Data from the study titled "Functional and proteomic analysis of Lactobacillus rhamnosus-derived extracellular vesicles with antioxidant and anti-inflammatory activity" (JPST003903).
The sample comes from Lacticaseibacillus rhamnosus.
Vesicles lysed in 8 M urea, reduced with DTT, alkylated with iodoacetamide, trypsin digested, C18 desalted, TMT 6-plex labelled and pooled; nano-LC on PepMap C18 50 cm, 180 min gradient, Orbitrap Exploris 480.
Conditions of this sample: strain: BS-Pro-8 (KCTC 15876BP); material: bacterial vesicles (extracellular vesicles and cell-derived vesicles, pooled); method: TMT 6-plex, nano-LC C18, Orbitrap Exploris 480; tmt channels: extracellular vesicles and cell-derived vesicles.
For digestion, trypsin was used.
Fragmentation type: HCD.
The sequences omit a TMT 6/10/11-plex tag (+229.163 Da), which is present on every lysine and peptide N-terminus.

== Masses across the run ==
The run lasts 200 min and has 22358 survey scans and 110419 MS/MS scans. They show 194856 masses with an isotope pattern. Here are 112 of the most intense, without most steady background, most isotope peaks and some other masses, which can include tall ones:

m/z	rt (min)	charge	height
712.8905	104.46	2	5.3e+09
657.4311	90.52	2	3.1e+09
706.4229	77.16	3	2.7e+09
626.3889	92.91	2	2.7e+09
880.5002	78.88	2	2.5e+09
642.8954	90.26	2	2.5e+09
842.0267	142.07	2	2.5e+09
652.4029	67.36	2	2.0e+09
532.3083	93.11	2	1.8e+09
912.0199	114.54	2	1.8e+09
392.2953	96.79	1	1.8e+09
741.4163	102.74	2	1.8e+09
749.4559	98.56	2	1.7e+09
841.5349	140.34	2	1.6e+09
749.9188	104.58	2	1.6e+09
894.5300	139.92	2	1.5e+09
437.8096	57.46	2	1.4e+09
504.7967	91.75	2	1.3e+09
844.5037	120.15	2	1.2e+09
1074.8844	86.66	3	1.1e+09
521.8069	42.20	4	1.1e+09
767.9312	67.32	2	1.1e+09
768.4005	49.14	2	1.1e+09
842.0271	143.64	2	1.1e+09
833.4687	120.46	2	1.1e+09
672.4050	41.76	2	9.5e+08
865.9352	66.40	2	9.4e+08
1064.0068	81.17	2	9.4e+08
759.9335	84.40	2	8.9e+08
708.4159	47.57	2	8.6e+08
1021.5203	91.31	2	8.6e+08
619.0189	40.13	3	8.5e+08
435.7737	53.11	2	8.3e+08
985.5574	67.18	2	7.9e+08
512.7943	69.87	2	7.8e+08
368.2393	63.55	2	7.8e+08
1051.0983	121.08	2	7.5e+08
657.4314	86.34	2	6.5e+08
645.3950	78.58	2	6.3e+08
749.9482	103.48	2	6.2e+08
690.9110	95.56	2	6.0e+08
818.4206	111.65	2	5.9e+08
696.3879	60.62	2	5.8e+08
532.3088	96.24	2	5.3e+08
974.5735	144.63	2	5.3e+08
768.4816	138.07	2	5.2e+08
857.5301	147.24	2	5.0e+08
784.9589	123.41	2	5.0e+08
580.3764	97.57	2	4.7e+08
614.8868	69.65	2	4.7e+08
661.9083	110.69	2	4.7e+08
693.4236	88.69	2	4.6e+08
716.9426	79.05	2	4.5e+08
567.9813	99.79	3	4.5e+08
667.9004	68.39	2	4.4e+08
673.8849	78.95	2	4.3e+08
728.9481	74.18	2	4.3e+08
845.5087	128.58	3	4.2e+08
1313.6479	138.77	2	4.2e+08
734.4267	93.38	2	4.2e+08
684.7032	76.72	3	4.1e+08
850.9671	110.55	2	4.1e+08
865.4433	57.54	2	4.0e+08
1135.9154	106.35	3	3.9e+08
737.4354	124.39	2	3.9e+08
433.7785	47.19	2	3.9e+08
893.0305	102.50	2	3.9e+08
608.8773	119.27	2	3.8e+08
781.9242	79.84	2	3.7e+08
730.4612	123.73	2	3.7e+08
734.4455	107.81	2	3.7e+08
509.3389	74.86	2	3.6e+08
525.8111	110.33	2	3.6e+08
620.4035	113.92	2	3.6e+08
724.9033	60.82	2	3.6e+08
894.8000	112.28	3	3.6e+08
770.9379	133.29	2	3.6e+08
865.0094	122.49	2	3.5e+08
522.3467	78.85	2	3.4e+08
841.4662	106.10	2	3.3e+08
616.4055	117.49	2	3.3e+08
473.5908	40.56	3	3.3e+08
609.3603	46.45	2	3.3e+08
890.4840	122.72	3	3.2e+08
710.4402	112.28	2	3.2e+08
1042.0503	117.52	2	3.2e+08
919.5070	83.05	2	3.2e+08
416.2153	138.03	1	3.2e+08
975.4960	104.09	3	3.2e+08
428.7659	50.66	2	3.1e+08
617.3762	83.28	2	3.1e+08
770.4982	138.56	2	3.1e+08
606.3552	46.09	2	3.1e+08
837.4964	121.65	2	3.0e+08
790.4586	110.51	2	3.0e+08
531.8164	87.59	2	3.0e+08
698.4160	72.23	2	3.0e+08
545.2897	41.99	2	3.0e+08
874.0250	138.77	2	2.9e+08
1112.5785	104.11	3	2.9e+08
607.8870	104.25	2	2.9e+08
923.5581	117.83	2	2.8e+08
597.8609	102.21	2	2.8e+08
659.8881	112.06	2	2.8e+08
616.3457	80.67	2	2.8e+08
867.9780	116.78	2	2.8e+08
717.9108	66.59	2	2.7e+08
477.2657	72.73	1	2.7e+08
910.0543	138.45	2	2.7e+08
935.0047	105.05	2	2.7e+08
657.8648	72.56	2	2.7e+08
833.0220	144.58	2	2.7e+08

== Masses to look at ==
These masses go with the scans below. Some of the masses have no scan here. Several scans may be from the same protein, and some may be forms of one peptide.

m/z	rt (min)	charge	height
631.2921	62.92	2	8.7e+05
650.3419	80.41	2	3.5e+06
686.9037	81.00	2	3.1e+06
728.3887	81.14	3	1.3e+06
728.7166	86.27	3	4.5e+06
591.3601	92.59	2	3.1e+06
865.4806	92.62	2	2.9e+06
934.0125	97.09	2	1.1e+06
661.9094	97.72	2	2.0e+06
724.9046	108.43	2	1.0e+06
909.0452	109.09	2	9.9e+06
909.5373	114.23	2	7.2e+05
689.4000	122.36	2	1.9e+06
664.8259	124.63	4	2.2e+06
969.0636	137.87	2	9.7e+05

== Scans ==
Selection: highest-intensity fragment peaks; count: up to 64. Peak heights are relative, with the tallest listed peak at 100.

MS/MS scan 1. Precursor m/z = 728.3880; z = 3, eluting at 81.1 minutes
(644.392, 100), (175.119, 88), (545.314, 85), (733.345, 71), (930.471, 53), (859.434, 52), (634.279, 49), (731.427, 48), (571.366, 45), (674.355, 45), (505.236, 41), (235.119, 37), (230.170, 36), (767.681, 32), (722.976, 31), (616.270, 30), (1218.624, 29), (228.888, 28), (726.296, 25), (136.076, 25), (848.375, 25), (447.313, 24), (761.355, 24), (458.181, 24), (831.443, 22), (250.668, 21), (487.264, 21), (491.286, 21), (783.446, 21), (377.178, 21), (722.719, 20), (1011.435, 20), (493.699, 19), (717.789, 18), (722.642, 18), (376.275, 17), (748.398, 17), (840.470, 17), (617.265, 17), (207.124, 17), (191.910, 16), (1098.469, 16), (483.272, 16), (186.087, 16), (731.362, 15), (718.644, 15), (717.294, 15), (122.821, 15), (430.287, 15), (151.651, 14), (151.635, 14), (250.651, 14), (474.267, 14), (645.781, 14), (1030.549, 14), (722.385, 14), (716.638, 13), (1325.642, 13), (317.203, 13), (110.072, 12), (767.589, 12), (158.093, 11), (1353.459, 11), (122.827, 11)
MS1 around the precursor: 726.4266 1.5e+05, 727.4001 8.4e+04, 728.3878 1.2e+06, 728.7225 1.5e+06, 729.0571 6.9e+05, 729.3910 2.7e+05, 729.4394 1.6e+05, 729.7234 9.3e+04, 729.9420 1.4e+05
Best hit: DLLPDGYTNPHSPNGK
Estimated probability: 0.90
Fragment annotation:
imm. H: 110.072
imm. Y: 136.076
whole tag: 230.170
a1: 317.203
y1: 376.275
a2: 430.287
y7-H2O^2+: 474.267
y7^2+: 483.272
b3: 571.366
y4: 644.392
prec-H2O^3+: 722.385
prec-NH3^3+: 722.719
y5: 731.427
b5: 783.446
b6: 840.470
b9: 1218.624

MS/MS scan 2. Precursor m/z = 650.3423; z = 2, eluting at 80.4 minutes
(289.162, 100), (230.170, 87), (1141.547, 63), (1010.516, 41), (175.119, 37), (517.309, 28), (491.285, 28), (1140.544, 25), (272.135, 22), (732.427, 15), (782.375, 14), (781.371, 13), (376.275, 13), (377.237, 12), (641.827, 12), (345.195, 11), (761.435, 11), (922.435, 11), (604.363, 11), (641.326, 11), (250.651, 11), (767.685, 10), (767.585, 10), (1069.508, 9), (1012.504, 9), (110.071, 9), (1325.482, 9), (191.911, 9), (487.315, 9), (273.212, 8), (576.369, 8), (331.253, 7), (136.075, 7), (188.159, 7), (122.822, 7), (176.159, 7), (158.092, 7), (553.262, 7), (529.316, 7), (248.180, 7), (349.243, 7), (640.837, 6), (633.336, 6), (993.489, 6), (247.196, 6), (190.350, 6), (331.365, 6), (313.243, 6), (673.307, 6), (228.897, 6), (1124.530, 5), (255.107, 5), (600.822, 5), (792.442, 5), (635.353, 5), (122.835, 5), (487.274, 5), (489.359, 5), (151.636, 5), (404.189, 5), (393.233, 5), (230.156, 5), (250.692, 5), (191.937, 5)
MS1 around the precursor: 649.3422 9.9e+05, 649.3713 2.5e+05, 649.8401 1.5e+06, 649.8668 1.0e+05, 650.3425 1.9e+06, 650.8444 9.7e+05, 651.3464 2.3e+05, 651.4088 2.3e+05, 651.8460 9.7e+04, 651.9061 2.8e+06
Best hit: FNLQYDNR at M+1
Estimated probability: 0.99
Fragment annotation:
imm. Y: 136.075
y1-NH3: 158.092
y1: 175.119
whole tag: 230.170
y2-NH3: 272.135
y2: 289.162
a1: 349.243
b1: 377.237
y3: 404.189
b2: 491.285
a3: 576.369
b3: 604.363
prec-H2O^2+: 640.837
prec-NH3^2+: 641.326
prec-NH3^2+ iso1: 641.827
b4: 732.427
y7: 922.435
b6-NH3: 993.489
b6: 1010.516

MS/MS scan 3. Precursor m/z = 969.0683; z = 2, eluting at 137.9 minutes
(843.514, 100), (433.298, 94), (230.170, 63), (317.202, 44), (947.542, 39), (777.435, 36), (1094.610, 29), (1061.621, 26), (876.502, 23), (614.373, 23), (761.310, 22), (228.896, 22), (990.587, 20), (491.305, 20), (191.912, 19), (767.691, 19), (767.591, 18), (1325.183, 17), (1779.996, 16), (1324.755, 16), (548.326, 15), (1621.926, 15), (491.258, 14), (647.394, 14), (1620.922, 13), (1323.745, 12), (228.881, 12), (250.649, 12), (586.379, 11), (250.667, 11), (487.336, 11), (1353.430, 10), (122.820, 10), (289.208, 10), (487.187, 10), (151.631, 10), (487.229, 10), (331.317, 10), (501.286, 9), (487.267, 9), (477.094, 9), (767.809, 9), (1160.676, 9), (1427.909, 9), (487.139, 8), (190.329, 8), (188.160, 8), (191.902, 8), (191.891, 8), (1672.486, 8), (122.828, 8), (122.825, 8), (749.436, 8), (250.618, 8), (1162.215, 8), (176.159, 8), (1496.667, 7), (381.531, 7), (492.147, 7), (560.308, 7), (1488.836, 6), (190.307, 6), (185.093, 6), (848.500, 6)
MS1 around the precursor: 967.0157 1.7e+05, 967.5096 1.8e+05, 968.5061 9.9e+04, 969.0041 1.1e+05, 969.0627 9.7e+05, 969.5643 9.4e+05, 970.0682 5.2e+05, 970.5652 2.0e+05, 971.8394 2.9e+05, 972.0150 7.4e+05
Best hit: SPSIYVAFPVVDGK
Estimated probability: 0.99
Fragment annotation:
internal PS: 185.093
whole tag: 230.170
a1: 289.208
b1: 317.202
y2: 433.298
b3: 501.286
y3: 548.326
internal PSIYV: 560.308
a4: 586.379
b4: 614.373
y4: 647.394
a5: 749.436
b5: 777.435
y6: 843.514
b6: 876.502
b7: 947.542
y7: 990.587
y8: 1061.621
b8: 1094.610
y10: 1323.745
y10 iso1: 1324.755
y13: 1620.922
y13 iso1: 1621.926

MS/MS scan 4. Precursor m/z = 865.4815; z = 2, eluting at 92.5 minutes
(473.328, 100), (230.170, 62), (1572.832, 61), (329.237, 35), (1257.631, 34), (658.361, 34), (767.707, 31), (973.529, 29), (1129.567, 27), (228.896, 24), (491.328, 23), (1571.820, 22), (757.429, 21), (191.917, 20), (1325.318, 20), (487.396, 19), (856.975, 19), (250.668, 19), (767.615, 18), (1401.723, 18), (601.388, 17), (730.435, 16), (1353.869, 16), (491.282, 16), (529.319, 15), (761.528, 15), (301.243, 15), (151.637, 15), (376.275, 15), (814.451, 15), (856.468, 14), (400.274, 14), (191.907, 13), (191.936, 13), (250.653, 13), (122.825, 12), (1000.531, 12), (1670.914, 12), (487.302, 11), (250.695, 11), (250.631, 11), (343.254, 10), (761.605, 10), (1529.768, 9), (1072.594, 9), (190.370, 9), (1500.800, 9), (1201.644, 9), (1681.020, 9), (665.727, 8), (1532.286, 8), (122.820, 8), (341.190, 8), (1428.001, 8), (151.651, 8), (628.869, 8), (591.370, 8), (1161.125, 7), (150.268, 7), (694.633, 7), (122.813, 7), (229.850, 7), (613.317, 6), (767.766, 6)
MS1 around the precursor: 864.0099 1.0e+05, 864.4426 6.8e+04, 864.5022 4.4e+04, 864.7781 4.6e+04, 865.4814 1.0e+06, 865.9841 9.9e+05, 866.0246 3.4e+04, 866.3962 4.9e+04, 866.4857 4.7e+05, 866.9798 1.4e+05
Best hit: VAEEVGWEQPK
Estimated probability: 0.99
Fragment annotation:
whole tag: 230.170
a1: 301.243
b1: 329.237
y1: 376.275
b2: 400.274
y2: 473.328
b3: 529.319
y3: 601.388
b4: 658.361
y4: 730.435
b5: 757.429
b6: 814.451
prec-H2O^2+: 856.468
prec-H2O^2+ iso1: 856.975
y6: 973.529
b7: 1000.531
y7: 1072.594
b8: 1129.567
y8: 1201.644
b9: 1257.631
y10: 1401.723

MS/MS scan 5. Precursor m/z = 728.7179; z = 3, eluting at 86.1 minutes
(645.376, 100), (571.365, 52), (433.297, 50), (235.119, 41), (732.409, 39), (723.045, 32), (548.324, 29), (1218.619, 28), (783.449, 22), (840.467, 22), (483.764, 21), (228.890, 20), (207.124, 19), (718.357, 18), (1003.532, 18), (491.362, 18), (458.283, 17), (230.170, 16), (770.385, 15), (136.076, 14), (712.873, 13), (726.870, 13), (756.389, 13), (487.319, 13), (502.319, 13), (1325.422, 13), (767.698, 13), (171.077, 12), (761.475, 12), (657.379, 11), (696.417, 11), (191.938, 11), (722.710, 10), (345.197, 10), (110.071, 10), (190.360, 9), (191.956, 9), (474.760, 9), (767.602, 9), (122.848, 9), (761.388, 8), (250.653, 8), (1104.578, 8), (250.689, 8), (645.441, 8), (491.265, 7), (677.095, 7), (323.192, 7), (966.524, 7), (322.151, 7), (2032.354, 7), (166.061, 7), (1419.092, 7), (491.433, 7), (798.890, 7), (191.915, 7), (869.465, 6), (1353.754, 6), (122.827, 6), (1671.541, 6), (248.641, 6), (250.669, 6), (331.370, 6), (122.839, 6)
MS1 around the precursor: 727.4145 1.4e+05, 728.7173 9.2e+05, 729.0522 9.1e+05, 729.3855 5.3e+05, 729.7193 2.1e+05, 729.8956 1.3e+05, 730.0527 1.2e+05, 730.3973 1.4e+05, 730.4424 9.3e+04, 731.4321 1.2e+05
Compared with scan 1, this peptide measures about 0.99 Da heavier. Shared peaks include scan 1's b3, b5, b6 and b9. Shifted by that mass, divided by the ion's charge: scan 1's y4 to 645.376, y5 to 732.409, y7^2+ to 483.764.
Best hit: DLLPDGYTNPHSPN(deam)GK
Estimated probability: 0.99
Fragment annotation:
imm. H: 110.071
imm. Y: 136.076
internal PH-CO: 207.124
whole tag: 230.170
internal PH: 235.119
internal PHS: 322.151
y4^2+: 323.192
b1: 345.197
y2: 433.297
b2: 458.283
y7-H2O^2+: 474.760
y7^2+: 483.764
y3: 548.324
b3: 571.365
y4: 645.376
b11-NH3^2+: 718.357
prec-H2O^3+: 722.710
prec-NH3^3+: 723.045
b11^2+: 726.870
y5: 732.409
b12-H2O^2+: 761.388
b12^2+: 770.385
b5: 783.449
b6: 840.467
y6: 869.465
y7: 966.524
b7: 1003.532
b8: 1104.578
b9: 1218.619

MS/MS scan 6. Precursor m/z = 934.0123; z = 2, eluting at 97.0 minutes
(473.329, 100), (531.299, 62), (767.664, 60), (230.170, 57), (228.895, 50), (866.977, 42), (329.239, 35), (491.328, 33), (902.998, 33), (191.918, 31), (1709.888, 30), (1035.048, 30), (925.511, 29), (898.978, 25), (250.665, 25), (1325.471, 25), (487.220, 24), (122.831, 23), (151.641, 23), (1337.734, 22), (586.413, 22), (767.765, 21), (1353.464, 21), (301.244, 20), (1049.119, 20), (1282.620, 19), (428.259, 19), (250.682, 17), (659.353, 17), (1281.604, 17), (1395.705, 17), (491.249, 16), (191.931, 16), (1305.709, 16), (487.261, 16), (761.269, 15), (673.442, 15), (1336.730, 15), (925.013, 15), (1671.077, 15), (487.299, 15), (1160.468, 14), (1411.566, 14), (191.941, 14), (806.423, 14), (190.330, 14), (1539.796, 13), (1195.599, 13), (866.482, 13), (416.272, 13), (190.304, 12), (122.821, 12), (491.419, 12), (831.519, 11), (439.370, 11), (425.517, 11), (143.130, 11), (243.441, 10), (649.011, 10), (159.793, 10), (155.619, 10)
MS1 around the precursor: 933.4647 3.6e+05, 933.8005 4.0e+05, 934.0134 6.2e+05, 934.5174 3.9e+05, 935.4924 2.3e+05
Best hit: VSDQFETGTSLPK
Estimated probability: 0.99
Fragment annotation:
whole tag: 230.170
a1: 301.244
b1: 329.239
b2: 416.272
y2: 473.329
b3: 531.299
y3: 586.413
b4: 659.353
y4: 673.442
b5: 806.423
y6: 831.519
prec-H2O^2+: 925.013
prec-NH3^2+: 925.511
b10: 1281.604
y10: 1336.730
y10 iso1: 1337.734

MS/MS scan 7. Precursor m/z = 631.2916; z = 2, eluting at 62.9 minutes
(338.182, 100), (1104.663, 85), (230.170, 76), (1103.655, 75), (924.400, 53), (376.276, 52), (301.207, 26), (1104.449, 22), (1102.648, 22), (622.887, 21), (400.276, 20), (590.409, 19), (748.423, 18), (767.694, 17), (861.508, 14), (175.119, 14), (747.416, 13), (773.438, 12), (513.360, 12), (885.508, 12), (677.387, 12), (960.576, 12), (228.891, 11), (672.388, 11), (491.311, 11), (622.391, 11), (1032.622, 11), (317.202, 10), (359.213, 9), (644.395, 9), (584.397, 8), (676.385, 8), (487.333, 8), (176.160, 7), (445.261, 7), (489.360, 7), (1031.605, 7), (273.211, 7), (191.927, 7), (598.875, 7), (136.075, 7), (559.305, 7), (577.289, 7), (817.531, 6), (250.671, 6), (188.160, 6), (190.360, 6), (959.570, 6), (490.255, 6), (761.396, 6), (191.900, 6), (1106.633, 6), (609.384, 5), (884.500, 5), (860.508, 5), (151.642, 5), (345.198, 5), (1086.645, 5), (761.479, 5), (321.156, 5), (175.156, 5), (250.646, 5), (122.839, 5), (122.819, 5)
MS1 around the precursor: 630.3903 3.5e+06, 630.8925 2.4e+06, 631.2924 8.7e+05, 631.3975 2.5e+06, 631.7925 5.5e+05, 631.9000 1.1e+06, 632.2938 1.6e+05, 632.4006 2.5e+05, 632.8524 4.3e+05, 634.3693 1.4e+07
Best hit: EMSMTDYR
Estimated probability: 0.99
Fragment annotation:
imm. Y: 136.075
y1: 175.119
whole tag: 230.170
y2-NH3: 321.156
y2: 338.182
b1: 359.213
b2: 490.255
b3: 577.289
b6: 924.400
Likely interfering peptide: SQNITIK, 2+, precursor 631.40. Ions: y1 376.276, b2 445.261, y2 489.360, b3 559.305, y3 590.409, b4 672.388, b5 773.438, y5 817.531

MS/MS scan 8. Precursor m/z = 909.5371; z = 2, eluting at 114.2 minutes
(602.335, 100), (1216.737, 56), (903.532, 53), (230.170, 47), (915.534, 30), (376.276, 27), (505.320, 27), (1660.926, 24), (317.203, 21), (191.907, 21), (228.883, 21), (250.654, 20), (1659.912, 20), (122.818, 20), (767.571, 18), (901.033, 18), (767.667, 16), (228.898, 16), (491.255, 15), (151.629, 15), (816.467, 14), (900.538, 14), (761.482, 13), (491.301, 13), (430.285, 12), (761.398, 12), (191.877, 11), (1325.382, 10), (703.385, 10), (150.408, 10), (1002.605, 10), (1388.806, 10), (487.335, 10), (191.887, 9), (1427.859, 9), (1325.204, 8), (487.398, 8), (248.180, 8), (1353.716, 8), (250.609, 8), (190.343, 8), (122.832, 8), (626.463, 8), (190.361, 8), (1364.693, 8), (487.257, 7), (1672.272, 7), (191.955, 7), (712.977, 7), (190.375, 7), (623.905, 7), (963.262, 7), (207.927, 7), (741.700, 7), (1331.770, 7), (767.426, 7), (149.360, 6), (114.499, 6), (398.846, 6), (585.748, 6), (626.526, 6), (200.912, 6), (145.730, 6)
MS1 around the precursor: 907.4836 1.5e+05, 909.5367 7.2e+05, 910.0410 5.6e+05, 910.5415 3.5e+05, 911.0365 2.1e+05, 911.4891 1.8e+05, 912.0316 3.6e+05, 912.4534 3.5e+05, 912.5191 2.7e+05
Best hit: SLGN(deam)TIVPSTIEK
Estimated probability: 0.99
Fragment annotation:
whole tag: 230.170
b1: 317.203
y1: 376.276
b2: 430.285
y2: 505.320
b4: 602.335
b5: 703.385
b6: 816.467
prec-H2O^2+: 900.538
prec-H2O^2+ iso1: 901.033
y6: 903.532
b7: 915.534
y7: 1002.605
y9: 1216.737
y10: 1331.770

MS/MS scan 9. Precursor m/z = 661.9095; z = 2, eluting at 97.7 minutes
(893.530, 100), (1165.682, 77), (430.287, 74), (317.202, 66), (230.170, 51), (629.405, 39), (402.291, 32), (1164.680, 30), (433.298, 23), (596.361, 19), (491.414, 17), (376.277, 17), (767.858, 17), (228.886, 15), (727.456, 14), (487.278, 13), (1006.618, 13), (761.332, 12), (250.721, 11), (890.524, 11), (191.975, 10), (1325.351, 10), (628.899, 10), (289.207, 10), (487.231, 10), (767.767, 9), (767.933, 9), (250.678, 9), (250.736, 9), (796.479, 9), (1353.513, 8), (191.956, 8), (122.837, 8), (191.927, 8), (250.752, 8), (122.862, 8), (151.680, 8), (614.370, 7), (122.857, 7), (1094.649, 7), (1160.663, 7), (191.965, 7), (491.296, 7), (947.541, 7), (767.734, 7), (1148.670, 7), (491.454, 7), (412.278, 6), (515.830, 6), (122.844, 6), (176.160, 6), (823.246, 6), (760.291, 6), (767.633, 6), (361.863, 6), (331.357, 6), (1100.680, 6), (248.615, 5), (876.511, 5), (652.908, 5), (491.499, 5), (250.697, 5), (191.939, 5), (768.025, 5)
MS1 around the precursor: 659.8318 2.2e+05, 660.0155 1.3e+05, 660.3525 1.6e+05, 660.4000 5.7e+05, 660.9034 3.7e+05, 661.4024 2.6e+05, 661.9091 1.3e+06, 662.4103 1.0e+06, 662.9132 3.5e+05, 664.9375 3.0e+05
Best hit: SIPSLYGK
Estimated probability: 0.99
Fragment annotation:
whole tag: 230.170
a1: 289.207
b1: 317.202
y1: 376.277
a2: 402.291
b2-H2O: 412.278
b2: 430.287
y2: 433.298
y3: 596.361
b4: 614.370
prec-H2O^2+: 652.908
b5: 727.456
y5: 796.479
y6-NH3: 876.511
b6: 890.524
y6: 893.530
b7: 947.541
y7: 1006.618

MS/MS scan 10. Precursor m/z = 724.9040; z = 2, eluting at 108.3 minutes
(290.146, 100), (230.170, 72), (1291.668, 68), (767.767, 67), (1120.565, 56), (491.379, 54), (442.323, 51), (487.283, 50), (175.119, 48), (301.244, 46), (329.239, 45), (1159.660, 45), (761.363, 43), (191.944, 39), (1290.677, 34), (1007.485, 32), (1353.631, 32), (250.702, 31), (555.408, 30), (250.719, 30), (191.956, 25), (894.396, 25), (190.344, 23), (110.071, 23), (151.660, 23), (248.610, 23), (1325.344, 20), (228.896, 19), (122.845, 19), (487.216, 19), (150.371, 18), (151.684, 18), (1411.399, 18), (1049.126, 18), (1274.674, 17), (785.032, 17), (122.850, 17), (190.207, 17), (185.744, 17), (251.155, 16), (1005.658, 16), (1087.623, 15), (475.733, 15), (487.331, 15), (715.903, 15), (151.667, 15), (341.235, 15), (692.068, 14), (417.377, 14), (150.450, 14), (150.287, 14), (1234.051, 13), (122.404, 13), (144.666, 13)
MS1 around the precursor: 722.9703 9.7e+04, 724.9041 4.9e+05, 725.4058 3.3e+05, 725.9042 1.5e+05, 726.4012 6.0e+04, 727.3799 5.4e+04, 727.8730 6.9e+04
Best hit: VILMTSAVDDR
Estimated probability: 0.99
Fragment annotation:
y1: 175.119
whole tag: 230.170
y2: 290.146
a1: 301.244
b1: 329.239
b2: 442.323
y4-NH3: 487.216
b3: 555.408
prec-H2O^2+: 715.903
y8: 894.396
y9: 1007.485
y10: 1120.565
b9: 1159.660

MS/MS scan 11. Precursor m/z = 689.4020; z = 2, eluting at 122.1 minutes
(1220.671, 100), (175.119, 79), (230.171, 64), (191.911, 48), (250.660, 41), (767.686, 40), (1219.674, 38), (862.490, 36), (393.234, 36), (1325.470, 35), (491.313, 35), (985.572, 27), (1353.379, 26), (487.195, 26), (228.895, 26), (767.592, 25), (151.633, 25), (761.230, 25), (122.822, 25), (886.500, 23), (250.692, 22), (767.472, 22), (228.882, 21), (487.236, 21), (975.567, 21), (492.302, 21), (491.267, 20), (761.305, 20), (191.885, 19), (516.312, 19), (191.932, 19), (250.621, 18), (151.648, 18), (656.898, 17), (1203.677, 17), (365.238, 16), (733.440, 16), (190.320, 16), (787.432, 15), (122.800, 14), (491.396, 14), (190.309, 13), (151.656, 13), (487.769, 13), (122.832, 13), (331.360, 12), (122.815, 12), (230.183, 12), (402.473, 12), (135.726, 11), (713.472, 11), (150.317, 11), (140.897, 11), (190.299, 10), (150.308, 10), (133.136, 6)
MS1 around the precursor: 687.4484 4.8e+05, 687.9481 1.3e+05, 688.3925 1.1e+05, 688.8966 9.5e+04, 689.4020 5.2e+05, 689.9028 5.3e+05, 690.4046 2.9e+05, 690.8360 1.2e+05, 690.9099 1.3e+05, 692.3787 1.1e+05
Best hit: YVVAAELLDR
Estimated probability: 0.99
Fragment annotation:
y1: 175.119
whole tag: 230.171
a1: 365.238
b1: 393.234
b2: 492.302
y4: 516.312
b5: 733.440
y7: 787.432
b6: 862.490
y8: 886.500
b7: 975.567
y9: 985.572
b9: 1203.677

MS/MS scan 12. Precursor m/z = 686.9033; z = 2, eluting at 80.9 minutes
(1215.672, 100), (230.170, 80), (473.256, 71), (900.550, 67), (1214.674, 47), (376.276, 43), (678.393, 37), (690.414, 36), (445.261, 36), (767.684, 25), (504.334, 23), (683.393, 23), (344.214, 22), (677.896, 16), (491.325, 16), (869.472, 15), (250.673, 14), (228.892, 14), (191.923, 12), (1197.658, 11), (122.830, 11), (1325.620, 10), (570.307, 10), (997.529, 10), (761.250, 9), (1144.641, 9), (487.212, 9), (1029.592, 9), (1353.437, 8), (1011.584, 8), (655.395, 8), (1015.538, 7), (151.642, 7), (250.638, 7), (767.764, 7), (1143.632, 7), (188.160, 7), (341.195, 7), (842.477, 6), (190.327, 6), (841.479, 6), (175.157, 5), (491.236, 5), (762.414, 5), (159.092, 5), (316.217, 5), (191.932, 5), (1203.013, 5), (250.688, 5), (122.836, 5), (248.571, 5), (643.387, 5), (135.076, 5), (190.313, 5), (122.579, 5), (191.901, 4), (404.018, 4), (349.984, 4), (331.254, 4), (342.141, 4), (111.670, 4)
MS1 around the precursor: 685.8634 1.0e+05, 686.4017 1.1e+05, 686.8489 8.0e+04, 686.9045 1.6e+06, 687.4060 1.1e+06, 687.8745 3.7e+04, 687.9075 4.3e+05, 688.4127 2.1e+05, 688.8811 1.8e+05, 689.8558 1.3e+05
Best hit: NEPIWQK
Estimated probability: 0.99
Fragment annotation:
imm. W: 159.092
whole tag: 230.170
a1: 316.217
b1: 344.214
y1: 376.276
a2: 445.261
b2: 473.256
y2: 504.334
b3: 570.307
a4: 655.395
prec-H2O^2+: 677.896
prec-NH3^2+: 678.393
b4: 683.393
y3: 690.414
a5: 841.479
b5: 869.472
y5: 900.550
b6: 997.529
y6-H2O: 1011.584
y6: 1029.592

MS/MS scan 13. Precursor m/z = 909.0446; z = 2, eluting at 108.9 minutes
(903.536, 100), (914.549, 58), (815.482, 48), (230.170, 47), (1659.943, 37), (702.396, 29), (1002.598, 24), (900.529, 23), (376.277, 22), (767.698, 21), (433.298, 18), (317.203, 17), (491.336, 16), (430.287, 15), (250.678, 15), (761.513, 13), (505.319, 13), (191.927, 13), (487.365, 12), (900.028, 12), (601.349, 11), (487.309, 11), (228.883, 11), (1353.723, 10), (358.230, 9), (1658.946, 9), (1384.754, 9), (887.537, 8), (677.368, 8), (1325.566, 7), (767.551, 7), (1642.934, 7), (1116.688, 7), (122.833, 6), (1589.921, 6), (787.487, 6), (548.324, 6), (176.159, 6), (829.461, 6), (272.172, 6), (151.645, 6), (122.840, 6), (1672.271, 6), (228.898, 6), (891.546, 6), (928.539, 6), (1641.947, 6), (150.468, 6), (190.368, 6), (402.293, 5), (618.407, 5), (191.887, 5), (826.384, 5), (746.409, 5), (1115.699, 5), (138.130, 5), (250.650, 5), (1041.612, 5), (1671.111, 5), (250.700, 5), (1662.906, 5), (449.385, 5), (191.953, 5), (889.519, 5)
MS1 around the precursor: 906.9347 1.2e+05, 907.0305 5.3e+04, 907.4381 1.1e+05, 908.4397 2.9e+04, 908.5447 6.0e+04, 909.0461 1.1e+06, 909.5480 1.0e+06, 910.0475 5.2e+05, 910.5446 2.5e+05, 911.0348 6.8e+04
Relative to scan 8, this peptide measures about 0.99 Da lighter. Shared peaks include that scan's b1, b2, y1, y2, y6 and y7. Moved by the same mass: scan 8's b4 to 601.349, b5 to 702.396, b6 to 815.482, b7 to 914.549.
Best hit: SLGNTIVPSTIEK
Estimated probability: 0.99
Fragment annotation:
whole tag: 230.170
b1: 317.203
y1: 376.277
a2: 402.293
b2: 430.287
b3: 487.309
y2: 505.319
b4: 601.349
y3: 618.407
b5: 702.396
a6: 787.487
b6: 815.482
prec-NH3^2+: 900.529
y6: 903.536
b7: 914.549
y7: 1002.598
y8: 1115.699

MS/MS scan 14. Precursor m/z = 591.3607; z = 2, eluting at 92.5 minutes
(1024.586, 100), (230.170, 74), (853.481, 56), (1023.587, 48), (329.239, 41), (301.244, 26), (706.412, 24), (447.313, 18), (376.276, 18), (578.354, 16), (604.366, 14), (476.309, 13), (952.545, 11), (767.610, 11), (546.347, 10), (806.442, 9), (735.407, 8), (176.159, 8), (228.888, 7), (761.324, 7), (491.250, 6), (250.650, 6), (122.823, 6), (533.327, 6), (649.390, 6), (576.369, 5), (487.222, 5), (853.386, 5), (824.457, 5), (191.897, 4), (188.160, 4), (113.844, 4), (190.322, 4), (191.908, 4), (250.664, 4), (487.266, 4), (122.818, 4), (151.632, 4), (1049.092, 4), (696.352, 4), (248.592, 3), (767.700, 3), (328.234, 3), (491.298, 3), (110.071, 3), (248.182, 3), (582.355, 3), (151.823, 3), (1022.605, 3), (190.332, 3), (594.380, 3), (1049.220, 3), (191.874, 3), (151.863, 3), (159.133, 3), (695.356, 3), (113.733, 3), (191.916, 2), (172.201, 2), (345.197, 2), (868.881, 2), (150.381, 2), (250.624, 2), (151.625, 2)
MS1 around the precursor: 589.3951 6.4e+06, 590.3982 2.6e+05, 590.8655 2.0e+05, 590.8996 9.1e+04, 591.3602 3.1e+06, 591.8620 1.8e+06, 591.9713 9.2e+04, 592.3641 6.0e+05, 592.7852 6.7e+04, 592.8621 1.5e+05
Best hit: VFGAMAK
Estimated probability: 0.99
Fragment annotation:
whole tag: 230.170
a1: 301.244
b1: 329.239
y5-NH3^2+: 345.197
y1: 376.276
y2: 447.313
b2: 476.309
b3: 533.327
a4: 576.369
y3: 578.354
prec-H2O^2+: 582.355
b4: 604.366
y4: 649.390
y5: 706.412
b5: 735.407
b6: 806.442
y6: 853.481

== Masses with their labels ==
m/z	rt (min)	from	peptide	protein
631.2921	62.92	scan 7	EMSMTDYR	ileS
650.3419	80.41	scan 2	FNLQYDNR at M+1	Glycosyl transferase (A0A853J4L2)
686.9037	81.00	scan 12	NEPIWQK	ileS
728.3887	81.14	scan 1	DLLPDGYTNPHSPNGK	ileS
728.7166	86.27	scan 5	DLLPDGYTNPHSPN(deam)GK	ileS
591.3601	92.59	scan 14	VFGAMAK	ileS
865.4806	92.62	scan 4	VAEEVGWEQPK	ileS
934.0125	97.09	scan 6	VSDQFETGTSLPK	Glycosyl transferase (A0A853J4L2)
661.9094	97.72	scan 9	SIPSLYGK	Glycosyl transferase (A0A853J4L2)
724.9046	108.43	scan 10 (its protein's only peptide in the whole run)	VILMTSAVDDR	tdk (rests on one peptide)
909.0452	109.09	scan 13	SLGNTIVPSTIEK	ileS
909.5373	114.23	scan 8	SLGN(deam)TIVPSTIEK	ileS
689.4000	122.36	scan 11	YVVAAELLDR	ileS
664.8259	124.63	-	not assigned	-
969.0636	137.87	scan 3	SPSIYVAFPVVDGK	ileS

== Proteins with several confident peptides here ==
- Scans 1, 3, 4, 5, 7, 8, 11, 12, 13 and 14: 8 peptides of Isoleucine--tRNA ligase (ileS, A0AAP8J2S6). These scans cover residues 23-29, 114-121, 166-172, 205-218, 261-281, 500-515 and 597-609 of its 928 residues.
- Scans 2, 6 and 9: 3 peptides of Glycosyl transferase (H0N82_07855, A0A853J4L2). These scans cover residues 54-61, 79-91 and 217-224 of its 301 residues.